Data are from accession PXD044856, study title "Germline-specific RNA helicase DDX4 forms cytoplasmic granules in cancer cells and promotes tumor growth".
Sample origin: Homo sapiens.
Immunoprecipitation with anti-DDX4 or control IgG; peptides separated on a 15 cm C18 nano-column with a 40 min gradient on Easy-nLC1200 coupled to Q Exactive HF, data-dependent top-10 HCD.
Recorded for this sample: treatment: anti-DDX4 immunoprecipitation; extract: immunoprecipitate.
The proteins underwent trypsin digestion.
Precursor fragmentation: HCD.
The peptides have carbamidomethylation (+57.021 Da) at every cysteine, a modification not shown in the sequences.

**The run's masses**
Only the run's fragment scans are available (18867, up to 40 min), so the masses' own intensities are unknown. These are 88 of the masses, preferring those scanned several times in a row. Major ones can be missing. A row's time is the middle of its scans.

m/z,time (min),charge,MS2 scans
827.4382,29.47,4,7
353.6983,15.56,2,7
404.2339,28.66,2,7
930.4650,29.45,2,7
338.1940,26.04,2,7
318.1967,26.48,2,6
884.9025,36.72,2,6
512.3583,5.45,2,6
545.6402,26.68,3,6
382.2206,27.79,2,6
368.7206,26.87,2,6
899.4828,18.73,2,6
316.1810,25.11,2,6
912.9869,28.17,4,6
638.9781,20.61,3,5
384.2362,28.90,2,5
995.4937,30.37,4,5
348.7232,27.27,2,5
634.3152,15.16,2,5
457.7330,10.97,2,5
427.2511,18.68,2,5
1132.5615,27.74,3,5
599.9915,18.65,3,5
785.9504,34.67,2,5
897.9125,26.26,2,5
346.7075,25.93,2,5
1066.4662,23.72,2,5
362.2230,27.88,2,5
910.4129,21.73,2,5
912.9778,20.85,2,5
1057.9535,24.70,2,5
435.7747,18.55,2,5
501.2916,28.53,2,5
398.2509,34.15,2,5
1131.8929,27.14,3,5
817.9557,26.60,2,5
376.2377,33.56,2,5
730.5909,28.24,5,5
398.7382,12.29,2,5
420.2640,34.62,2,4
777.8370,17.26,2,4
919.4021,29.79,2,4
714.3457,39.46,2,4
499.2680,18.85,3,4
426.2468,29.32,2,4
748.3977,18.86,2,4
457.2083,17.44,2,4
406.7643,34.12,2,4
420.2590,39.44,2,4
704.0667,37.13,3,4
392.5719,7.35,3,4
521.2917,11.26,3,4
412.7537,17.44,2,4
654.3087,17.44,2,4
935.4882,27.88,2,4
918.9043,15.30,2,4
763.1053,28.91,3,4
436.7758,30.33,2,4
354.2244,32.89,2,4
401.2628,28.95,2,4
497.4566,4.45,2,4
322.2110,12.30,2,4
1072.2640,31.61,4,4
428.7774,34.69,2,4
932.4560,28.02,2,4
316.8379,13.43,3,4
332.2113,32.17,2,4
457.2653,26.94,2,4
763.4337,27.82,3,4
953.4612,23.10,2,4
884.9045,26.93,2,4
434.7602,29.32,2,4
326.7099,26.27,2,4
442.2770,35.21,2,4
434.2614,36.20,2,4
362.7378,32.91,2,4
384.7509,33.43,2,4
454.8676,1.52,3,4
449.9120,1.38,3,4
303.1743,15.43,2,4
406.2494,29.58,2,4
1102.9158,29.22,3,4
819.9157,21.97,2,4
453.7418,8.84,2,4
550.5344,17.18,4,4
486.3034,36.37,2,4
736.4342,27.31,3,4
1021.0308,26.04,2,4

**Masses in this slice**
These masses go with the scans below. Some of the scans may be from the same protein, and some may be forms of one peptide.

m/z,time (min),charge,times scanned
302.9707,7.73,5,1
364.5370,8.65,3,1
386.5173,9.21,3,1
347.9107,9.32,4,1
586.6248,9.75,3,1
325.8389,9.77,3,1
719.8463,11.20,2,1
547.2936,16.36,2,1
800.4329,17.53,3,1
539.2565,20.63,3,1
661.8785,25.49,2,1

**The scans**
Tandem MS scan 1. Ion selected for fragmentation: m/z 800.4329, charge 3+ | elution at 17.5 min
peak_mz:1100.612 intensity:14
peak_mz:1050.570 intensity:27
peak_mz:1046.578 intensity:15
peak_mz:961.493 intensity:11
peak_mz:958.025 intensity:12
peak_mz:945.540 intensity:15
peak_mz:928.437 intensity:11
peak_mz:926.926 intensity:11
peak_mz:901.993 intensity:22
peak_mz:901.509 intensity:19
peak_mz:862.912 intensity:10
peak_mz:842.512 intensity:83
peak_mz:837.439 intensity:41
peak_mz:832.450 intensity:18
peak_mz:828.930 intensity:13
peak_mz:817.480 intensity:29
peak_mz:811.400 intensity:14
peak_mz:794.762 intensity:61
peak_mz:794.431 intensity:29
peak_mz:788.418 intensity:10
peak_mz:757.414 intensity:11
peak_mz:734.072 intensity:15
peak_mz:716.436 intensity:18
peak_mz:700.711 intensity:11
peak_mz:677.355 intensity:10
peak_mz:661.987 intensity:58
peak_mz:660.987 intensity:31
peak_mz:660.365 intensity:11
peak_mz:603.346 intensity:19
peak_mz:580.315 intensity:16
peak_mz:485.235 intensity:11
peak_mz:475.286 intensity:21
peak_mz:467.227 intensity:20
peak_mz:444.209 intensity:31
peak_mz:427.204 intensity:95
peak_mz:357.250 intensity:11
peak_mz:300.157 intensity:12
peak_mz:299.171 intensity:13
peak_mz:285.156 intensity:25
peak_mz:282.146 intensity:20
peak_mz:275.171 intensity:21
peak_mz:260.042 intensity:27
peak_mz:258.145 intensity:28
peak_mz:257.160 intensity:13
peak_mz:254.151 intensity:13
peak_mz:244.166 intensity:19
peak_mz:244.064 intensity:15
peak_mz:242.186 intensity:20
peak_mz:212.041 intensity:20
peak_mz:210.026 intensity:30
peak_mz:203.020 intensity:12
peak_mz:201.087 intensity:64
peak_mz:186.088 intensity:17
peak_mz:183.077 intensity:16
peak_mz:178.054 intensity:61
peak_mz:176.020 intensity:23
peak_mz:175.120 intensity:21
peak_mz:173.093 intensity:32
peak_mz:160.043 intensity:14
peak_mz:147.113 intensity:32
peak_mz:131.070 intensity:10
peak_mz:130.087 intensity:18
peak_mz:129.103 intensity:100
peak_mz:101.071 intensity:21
Assignment: EAVGQLKPTGKEDTQTLQSLQK
Posterior probability: 0.99
Explained peaks: 129.103 y1-18, 201.087 b2, 794.762 precursor-17(3+), 837.439 y15(2+), 147.113 y1, 173.093 a2, 817.480 y7, 794.431 precursor-18(3+), 258.145 y2-17, 1050.570 y19(2+), 285.156 internal VGQ, 475.286 y4, 101.071 imm(Q), 275.171 y2, 282.146 b3-18, 467.227 b5-18, 603.346 y5, 130.087 y1-17, 716.436 y6, 580.315 b6-18, 183.077 b2-18, 945.540 y8, 1046.578 y9, 257.160 y2-18, 828.930 y15-17(2+), 299.171 internal GQL, 958.025 y17(2+), 300.157 b3, 700.711 y19(3+), 757.414 y21(3+), 485.235 b5, 677.355 b13(2+)

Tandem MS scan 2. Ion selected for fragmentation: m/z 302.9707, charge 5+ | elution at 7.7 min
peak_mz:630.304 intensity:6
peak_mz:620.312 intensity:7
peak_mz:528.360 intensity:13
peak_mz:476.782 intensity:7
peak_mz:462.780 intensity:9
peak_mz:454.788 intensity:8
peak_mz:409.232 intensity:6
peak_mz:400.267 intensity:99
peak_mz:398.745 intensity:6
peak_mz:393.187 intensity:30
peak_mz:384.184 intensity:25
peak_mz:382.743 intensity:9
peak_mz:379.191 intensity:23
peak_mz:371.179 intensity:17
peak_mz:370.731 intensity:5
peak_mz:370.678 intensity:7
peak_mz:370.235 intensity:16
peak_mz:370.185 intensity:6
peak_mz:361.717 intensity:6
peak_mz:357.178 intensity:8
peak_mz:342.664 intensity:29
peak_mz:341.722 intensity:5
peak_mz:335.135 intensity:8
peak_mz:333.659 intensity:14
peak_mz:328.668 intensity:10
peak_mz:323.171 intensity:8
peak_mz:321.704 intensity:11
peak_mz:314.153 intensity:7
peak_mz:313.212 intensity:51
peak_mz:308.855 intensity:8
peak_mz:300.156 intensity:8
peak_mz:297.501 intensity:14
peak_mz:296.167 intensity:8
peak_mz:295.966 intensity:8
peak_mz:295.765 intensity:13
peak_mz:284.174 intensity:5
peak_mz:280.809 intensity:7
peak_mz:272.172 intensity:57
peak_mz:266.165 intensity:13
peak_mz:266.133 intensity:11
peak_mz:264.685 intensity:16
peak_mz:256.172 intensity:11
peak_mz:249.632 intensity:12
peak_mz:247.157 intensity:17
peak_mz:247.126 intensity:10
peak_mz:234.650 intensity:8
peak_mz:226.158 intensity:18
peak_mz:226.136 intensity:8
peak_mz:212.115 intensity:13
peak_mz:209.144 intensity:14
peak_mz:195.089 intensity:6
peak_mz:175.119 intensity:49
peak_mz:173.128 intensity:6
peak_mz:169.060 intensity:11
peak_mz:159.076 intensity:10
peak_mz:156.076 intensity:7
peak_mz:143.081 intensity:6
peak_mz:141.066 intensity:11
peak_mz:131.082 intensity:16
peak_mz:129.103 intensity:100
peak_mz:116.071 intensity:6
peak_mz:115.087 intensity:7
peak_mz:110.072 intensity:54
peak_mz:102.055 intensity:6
Assignment: HGFREGTTPKPKR
Posterior probability: 0.99
Explained peaks: 400.267 y3, 110.072 imm(H), 313.212 y5(2+), 175.119 y1, 393.187 b7(2+), 342.664 b6(2+), 384.184 b7-18(2+), 264.685 y4(2+), 131.082 internal GT-28, 209.144 y5(3+), 333.659 b6-18(2+), 528.360 y4, 249.632 b4(2+), 141.066 internal GT-18, 256.172 y4-17(2+), 159.076 internal GT, 357.178 internal GTTP, 300.156 internal TTP, 314.153 b5(2+), 195.089 b2, 102.055 imm(E)

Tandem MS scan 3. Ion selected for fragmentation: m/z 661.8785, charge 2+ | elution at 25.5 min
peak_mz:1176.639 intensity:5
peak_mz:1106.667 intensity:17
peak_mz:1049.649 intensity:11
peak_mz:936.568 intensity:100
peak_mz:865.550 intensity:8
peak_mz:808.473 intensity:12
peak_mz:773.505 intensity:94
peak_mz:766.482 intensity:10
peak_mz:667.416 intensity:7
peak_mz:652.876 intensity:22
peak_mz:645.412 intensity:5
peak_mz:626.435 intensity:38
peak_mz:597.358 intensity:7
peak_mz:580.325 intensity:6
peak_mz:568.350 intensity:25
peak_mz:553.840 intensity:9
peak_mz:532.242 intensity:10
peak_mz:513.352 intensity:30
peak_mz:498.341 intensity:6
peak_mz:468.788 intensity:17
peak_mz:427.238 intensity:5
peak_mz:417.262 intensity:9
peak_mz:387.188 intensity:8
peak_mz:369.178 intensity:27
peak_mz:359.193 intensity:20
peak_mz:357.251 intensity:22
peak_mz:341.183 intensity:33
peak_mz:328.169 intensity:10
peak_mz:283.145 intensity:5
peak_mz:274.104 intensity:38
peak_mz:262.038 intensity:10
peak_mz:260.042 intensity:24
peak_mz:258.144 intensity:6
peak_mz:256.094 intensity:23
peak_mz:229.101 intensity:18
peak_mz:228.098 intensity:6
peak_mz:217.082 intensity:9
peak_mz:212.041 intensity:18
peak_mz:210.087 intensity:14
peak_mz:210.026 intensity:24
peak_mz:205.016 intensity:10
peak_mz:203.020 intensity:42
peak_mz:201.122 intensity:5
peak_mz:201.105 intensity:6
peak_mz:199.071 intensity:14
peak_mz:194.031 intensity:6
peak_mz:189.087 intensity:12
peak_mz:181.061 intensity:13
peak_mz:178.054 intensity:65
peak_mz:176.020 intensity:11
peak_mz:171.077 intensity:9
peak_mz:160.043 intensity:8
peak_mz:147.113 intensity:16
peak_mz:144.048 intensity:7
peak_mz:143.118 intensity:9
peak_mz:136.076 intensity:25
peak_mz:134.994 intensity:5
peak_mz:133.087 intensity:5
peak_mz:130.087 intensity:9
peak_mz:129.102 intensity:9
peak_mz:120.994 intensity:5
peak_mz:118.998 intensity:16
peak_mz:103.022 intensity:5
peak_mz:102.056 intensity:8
Assignment: DTIFRGYLIPK
Posterior probability: 0.80
Explained peaks: 136.076 imm(Y), 357.251 y3, 652.876 precursor-18(2+), 1106.667 y9, 147.113 y1, 199.071 b2-18, 189.087 a2, 553.840 y9(2+), 217.082 b2, 129.102 y1-18, 130.087 y1-17, 1176.639 b10
Probably co-isolated: EVPMVVVPPVGAK, charge 2, m/z 661.38; its peaks: 568.350 y6, 667.416 y7, 766.482 y8, 865.550 y9

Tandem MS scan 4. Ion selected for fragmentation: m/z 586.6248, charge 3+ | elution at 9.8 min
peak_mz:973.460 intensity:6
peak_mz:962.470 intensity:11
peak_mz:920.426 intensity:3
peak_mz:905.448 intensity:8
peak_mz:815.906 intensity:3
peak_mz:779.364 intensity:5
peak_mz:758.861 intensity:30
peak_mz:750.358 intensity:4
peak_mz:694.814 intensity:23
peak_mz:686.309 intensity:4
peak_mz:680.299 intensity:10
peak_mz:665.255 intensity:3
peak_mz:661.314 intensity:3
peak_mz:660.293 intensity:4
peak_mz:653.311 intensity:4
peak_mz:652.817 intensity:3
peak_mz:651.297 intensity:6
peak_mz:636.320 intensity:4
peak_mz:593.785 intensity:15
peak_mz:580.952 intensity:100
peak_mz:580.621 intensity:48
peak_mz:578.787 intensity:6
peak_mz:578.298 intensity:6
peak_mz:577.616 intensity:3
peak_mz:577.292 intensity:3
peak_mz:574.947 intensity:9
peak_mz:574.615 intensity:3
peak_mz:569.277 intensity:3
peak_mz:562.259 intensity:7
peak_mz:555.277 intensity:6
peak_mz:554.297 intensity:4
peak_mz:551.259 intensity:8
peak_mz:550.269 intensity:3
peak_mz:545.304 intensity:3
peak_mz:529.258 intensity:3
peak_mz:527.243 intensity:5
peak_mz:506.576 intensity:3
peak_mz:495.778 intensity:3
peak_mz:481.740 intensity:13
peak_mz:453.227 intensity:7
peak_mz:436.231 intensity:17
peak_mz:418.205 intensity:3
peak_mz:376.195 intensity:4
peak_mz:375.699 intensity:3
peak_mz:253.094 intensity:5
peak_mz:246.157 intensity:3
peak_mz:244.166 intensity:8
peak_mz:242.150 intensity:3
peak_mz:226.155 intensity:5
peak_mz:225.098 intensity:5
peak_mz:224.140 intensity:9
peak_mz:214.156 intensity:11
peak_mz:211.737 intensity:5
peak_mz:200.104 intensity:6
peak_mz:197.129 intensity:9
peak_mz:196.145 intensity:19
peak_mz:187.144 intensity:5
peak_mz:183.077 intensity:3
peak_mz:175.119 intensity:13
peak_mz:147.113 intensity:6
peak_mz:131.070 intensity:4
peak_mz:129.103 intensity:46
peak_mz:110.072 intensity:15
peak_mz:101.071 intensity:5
Assignment: QLKSDSHGPKEDGGFR
Posterior probability: 0.99
Explained peaks: 580.952 precursor-17(3+), 580.621 precursor-18(3+), 758.861 y14(2+), 694.814 y13(2+), 436.231 y4, 110.072 imm(H), 593.785 y11(2+), 175.119 y1, 481.740 y9(2+), 214.156 a2, 962.470 y9, 680.299 y6, 224.140 b2-18, 905.448 y8, 551.259 y5, 453.227 y8(2+), 651.297 y12(2+), 555.277 b5-17, 527.243 internal PKEDG, 226.155 internal PK, 225.098 internal SH, 101.071 a1, 779.364 b7-17, 653.311 b12-17(2+), 554.297 b5-18, 550.269 y10(2+), 242.150 b2, 418.205 b8-18(2+), 652.817 b12-18(2+)

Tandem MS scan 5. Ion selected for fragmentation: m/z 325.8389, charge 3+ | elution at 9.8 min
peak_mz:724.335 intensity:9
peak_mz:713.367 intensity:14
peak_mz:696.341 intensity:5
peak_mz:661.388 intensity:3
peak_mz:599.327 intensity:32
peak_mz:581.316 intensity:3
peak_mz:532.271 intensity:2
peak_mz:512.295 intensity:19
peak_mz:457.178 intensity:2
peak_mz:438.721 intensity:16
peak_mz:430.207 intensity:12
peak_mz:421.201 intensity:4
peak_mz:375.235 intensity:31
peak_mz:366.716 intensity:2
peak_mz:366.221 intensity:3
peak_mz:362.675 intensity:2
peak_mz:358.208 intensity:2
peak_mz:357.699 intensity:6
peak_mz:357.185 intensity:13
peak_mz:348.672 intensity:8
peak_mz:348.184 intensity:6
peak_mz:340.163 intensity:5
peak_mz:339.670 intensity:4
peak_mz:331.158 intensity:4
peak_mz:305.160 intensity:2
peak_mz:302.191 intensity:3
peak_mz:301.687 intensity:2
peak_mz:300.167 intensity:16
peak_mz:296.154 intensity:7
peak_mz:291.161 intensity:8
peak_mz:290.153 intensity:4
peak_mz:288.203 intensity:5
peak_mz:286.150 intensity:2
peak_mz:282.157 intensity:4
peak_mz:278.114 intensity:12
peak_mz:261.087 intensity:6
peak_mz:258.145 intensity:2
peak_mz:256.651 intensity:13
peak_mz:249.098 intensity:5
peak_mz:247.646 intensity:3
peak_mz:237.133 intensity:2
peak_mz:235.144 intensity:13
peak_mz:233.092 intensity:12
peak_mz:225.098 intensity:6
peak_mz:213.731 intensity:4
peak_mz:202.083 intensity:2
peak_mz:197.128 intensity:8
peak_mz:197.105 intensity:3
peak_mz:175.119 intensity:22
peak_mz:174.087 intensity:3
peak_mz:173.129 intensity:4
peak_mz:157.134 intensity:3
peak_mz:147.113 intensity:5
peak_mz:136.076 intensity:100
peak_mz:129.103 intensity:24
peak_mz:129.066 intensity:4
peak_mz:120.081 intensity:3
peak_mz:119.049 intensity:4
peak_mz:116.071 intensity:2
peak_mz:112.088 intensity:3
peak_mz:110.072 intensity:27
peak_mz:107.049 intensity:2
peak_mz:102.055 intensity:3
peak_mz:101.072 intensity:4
Assignment: VYNSHSLR
Posterior probability: 0.99
Explained peaks: 136.076 imm(Y), 599.327 y5, 375.235 y3, 110.072 imm(H), 175.119 y1, 512.295 y4, 300.167 y5(2+), 438.721 y7(2+), 713.367 y6, 256.651 y4(2+), 235.144 a2, 357.185 y6(2+), 430.207 y7-17(2+), 278.114 internal YN, 291.161 y5-18(2+), 348.672 y6-17(2+), 225.098 internal SH, 348.184 y6-18(2+), 288.203 y2, 696.341 y6-17, 247.646 y4-18(2+), 174.087 internal NS-28, 581.316 y5-18, 112.088 imm(R-17), 197.105 internal SH-28, 202.083 internal NS, 358.208 y3-17

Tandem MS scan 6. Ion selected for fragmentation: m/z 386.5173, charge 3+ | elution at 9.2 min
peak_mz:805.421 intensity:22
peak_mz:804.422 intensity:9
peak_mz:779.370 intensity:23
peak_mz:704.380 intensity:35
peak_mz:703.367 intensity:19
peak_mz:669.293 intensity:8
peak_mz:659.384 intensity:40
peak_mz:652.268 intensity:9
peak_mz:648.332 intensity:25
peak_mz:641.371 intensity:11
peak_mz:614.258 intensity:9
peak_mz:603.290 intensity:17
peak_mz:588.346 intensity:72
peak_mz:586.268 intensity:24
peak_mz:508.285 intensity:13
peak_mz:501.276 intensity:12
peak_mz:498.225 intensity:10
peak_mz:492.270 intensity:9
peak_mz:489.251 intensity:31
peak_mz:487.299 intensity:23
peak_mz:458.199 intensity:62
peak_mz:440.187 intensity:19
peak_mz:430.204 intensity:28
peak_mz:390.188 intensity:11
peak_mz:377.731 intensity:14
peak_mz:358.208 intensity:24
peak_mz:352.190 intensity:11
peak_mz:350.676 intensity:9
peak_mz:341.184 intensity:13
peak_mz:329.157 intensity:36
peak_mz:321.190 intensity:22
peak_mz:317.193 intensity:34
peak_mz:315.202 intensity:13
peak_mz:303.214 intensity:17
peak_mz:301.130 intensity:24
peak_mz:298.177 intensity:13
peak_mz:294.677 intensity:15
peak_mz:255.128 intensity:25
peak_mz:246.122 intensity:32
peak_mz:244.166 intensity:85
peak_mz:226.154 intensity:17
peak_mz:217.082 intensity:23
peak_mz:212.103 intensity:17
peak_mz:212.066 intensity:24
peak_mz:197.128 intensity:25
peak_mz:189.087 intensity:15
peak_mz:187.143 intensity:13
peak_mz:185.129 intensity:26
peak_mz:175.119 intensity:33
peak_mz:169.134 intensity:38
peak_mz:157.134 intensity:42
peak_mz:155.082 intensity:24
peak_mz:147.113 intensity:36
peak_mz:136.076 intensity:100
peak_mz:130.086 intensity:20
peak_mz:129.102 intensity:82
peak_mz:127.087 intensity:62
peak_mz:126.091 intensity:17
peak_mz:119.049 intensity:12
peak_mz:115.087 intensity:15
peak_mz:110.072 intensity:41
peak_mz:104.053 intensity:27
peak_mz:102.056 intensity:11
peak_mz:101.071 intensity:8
Assignment: GRDEPNMNPK
Posterior probability: 0.99
Explained peaks: 244.166 y2, 129.102 y1-18, 458.199 b4, 147.113 y1, 329.157 b3, 489.251 y4, 430.204 a4, 104.053 imm(M), 358.208 y3, 586.268 y5-17, 130.086 y1-17, 440.187 b4-18, 603.290 y5, 226.154 y2-18, 341.184 y3-17, 102.056 imm(E), 652.268 b6-17, 350.676 y6(2+), 669.293 b6

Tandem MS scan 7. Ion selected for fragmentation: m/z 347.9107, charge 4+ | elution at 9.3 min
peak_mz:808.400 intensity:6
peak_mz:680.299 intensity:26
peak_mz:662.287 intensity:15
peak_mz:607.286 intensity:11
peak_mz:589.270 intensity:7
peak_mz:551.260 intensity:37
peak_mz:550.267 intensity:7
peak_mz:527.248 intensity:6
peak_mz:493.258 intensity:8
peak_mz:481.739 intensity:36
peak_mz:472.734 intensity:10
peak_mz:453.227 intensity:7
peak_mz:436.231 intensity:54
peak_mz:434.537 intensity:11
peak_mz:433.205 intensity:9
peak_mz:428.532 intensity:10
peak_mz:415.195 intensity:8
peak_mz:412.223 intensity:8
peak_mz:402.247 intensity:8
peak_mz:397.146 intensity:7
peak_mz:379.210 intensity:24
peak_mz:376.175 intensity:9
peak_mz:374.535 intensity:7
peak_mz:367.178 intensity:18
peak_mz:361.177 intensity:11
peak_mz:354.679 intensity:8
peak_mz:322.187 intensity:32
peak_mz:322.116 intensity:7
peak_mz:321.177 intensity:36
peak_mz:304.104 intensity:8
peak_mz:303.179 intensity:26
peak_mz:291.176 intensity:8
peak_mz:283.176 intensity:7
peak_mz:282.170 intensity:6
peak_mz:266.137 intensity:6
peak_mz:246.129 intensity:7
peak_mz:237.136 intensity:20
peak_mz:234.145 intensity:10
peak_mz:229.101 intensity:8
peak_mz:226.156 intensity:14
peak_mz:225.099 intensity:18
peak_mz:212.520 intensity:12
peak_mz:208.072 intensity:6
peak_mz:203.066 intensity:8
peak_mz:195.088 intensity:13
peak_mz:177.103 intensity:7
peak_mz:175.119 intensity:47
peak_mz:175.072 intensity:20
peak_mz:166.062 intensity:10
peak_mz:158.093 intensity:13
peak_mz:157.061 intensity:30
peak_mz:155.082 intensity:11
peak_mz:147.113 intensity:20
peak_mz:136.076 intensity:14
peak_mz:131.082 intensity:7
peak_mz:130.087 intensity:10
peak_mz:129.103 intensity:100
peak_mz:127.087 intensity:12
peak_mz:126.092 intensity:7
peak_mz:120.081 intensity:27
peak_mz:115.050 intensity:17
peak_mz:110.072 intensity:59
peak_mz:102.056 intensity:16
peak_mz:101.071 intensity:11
Relative to scan 4, this peptide measures about 369.24 Da lighter. Shared peaks include that scan's y1, y4, y5, y6, y8(2+), y9(2+) and y10(2+).
Assignment: SDSHGPKEDGGFR
Posterior probability: 0.99
Explained peaks: 110.072 imm(H), 436.231 y4, 175.119 y1, 551.260 y5, 481.739 y9(2+), 322.187 y2, 120.081 imm(F), 680.299 y6, 379.210 y3, 175.072 a2, 367.178 y10(3+), 225.099 internal SH, 115.050 internal GG, 102.056 imm(E), 662.287 y6-18, 226.156 internal PK, 195.088 internal HG, 158.093 y1-17, 127.087 internal GP-28, 155.082 internal GP, 434.537 y12(3+), 472.734 y9-18(2+), 203.066 b2, 412.223 internal GPKE, 453.227 y8(2+), 550.267 y10(2+), 283.176 internal GPK, 397.146 internal DSHG, 527.248 internal PKEDG, 808.400 y7

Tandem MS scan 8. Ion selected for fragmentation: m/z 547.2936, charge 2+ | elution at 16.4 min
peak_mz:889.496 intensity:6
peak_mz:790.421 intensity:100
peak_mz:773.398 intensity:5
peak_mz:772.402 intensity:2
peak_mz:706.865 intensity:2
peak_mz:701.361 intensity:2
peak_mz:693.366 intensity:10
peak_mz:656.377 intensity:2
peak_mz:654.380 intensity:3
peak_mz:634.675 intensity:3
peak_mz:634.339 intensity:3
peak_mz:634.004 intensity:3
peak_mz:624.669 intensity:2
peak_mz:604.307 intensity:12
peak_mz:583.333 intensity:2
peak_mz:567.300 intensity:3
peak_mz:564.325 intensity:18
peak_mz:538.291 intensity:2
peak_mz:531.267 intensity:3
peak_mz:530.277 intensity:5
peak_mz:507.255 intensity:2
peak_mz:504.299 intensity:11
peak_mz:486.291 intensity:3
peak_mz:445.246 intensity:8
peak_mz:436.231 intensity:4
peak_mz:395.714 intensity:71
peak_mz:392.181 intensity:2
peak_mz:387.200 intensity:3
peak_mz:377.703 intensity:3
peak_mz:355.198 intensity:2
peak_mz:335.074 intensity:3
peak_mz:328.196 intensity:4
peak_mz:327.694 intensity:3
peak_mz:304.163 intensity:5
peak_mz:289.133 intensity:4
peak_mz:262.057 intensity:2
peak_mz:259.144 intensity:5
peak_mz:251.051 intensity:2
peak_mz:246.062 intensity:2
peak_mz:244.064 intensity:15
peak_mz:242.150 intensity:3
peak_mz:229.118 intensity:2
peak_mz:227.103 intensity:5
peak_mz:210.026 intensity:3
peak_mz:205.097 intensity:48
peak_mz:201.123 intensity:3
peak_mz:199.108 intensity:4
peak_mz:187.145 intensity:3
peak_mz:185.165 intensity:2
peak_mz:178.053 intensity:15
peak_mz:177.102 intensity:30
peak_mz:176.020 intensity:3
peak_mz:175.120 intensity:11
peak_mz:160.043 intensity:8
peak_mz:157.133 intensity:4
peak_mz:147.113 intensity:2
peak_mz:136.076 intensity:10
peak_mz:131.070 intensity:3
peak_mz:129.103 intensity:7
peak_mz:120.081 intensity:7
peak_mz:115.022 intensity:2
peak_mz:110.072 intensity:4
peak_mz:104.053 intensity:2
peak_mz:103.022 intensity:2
Assignment: GFVPEKNFR
Posterior probability: 0.99
Explained peaks: 790.421 y6, 395.714 y6(2+), 205.097 b2, 177.102 a2, 564.325 y4, 175.120 y1, 693.366 y5, 445.246 y7(2+), 120.081 imm(F), 889.496 y7, 304.163 b3, 773.398 y6-17, 227.103 internal PE, 199.108 internal PE-28, 436.231 y3, 387.200 y6-17(2+), 377.703 b7-18(2+), 355.198 internal PEK, 538.291 precursor-18(2+), 772.402 b7

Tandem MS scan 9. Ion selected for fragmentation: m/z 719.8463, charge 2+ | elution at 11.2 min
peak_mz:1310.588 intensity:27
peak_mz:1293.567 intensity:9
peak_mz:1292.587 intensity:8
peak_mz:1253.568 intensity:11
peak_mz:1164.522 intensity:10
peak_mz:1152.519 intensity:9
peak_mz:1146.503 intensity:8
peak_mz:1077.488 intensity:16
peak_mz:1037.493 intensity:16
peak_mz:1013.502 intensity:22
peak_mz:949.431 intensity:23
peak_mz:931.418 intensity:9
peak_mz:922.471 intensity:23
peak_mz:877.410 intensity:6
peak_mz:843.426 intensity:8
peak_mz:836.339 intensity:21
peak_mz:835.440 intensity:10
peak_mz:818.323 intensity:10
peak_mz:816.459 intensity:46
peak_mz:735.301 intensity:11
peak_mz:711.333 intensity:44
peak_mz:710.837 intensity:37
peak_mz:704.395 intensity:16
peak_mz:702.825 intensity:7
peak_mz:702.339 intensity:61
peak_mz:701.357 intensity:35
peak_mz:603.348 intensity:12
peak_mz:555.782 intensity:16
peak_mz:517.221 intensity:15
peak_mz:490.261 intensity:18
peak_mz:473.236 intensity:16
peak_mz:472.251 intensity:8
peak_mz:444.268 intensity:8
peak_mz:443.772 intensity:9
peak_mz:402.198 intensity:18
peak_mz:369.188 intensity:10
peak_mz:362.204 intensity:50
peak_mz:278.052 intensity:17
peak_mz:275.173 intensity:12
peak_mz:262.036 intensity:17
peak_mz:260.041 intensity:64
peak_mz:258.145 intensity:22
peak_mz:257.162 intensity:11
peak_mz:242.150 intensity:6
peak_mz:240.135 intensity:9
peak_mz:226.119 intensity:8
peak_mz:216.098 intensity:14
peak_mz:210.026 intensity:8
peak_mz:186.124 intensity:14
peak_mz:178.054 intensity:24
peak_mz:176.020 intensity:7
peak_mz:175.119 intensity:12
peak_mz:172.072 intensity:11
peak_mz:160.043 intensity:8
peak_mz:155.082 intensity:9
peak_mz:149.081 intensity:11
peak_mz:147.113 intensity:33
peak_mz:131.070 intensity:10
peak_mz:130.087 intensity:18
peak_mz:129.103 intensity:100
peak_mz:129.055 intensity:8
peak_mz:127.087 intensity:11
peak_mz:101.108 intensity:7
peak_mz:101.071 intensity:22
Assignment: KGTDDSMTLQSQK
Posterior probability: 0.99
Explained peaks: 129.103 y1-18, 362.204 y3, 711.333 precursor-17(2+), 710.837 precursor-18(2+), 147.113 y1, 1310.588 y12, 949.431 b9, 922.471 y8, 101.071 imm(Q), 258.145 y2-17, 836.339 b8, 402.198 b4, 130.087 y1-17, 490.261 y4, 473.236 y4-17, 704.395 y6, 1037.493 y9, 1077.488 b10, 517.221 b5, 216.098 internal QS, 186.124 b2, 275.173 y2, 603.348 y5, 1253.568 y11, 257.162 y2-18, 735.301 b7, 835.440 y7, 1164.522 b11, 931.418 b9-18, 1293.567 y12-17, 1152.519 y10, 1146.503 b11-18, 1292.587 b12, 472.251 y4-18, 101.108 a1, 242.150 internal LQ

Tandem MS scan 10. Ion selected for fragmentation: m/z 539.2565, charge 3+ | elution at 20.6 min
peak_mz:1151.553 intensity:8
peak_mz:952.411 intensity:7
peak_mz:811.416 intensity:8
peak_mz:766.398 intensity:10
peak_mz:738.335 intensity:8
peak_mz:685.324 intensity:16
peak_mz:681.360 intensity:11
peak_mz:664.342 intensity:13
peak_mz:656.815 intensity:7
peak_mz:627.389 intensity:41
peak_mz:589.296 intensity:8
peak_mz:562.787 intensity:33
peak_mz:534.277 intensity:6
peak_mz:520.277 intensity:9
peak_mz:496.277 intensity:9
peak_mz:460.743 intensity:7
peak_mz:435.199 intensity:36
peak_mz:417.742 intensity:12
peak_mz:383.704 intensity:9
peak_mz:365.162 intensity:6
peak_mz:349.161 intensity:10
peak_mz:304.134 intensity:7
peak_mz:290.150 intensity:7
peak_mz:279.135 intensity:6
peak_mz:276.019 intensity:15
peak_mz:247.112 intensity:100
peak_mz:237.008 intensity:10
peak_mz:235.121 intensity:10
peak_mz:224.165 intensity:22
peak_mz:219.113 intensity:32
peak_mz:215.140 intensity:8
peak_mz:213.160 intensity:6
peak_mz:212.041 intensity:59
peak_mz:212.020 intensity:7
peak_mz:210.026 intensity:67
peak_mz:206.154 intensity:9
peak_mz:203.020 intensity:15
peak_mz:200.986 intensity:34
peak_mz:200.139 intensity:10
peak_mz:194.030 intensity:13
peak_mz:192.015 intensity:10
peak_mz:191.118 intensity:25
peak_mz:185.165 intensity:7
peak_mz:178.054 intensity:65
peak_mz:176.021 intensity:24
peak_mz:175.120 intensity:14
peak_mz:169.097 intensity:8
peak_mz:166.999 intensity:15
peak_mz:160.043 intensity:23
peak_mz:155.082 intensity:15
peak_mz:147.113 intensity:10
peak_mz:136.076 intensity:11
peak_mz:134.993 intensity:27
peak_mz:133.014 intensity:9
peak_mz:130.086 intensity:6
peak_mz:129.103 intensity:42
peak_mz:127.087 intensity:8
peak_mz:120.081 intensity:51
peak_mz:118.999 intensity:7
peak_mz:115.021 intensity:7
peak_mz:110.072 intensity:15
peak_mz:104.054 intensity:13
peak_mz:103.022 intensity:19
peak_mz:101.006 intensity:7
Assignment: FAAKPHNPGFGMGGPM
Posterior probability: 0.99
Explained peaks: 247.112 y2, 120.081 imm(F), 562.787 b11(2+), 219.113 b2, 191.118 a2, 685.324 b14(2+), 110.072 imm(H), 104.054 imm(M), 766.398 b7, 349.161 internal PHN, 383.704 b7(2+), 304.134 y3, 460.743 b9(2+), 656.815 b13(2+), 290.150 b3, 534.277 b10(2+)

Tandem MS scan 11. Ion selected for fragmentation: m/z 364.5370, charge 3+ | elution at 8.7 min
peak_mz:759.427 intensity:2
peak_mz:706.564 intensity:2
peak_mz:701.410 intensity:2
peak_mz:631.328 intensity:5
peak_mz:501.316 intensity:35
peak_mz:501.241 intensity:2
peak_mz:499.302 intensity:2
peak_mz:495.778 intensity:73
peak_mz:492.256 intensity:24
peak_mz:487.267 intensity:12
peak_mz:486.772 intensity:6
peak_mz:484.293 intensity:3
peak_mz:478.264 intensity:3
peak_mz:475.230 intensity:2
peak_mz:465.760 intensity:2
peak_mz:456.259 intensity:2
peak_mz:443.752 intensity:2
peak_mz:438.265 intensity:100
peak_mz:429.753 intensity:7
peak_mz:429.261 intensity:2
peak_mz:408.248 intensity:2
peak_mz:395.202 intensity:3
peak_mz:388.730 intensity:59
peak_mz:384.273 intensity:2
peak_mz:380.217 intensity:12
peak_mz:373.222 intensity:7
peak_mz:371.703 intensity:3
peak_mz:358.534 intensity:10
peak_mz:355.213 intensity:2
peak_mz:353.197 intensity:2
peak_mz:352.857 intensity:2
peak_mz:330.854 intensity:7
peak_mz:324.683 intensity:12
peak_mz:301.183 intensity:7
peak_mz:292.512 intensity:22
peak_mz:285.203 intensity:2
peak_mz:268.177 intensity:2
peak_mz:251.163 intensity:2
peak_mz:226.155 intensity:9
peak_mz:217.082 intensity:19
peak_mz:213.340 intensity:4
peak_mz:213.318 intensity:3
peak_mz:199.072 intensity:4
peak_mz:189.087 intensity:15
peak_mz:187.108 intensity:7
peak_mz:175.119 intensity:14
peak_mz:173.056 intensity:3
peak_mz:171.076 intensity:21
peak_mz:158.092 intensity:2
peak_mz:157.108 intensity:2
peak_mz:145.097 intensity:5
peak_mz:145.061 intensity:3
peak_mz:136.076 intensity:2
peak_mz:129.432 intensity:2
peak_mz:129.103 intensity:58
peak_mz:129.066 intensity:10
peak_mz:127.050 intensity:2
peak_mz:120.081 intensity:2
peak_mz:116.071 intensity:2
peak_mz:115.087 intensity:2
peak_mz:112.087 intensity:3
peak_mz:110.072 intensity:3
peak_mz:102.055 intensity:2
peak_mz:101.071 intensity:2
Assignment: TDVKRPGYR
Posterior probability: 0.99
Explained peaks: 438.265 y7(2+), 495.778 y8(2+), 388.730 y6(2+), 492.256 y4, 292.512 y7(3+), 217.082 b2, 189.087 a2, 175.119 y1, 324.683 y5(2+), 487.267 y8-17(2+), 380.217 y6-17(2+), 358.534 precursor-18(3+), 429.753 y7-17(2+), 330.854 y8(3+), 486.772 y8-18(2+), 631.328 y5-17, 199.072 b2-18, 112.087 imm(R-17), 395.202 y3, 499.302 internal DVKR, 384.273 internal VKR, 157.108 y1-18, 285.203 internal KR, 158.092 y1-17, 759.427 y6-17, 475.230 y4-17, 136.076 imm(Y)

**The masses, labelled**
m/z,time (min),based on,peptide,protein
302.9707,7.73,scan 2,HGFREGTTPKPKR,RPL37
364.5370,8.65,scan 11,TDVKRPGYR,SAP18 (or a close relative)
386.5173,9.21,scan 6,GRDEPNMNPK,MYOF (or a close relative)
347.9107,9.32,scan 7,SDSHGPKEDGGFR,CKAP4
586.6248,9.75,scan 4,QLKSDSHGPKEDGGFR,CKAP4
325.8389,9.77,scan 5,VYNSHSLR,MYOF
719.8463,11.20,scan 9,KGTDDSMTLQSQK,SAP18 (or a close relative)
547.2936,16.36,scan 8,GFVPEKNFR,THRAP3
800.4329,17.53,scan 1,EAVGQLKPTGKEDTQTLQSLQK,NES
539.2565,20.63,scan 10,FAAKPHNPGFGMGGPM,ILF3
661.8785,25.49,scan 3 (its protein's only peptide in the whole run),DTIFRGYLIPK (uncertain),"CYP2E1, if the peptide is right (rests on one peptide)"

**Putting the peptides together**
- Scans 4 and 7: 2 peptides of Cytoskeleton-associated protein 4 (CKAP4, Q07065). These scans cover residues 379-394 of its 602 residues.
- Scans 5 and 6: 2 peptides of Myoferlin (MYOF, Q9NZM1). These scans cover residues 265-272 and 1986-1995 of its 2061 residues. 1 of the peptides could also come from a close relative.
- Scans 9 and 11: 2 peptides of Isoform 2 of Histone deacetylase complex subunit SAP18 (SAP18, O00422-2). These scans cover residues 113-121 and 133-145 of its 172 residues. Each could also come from a close relative.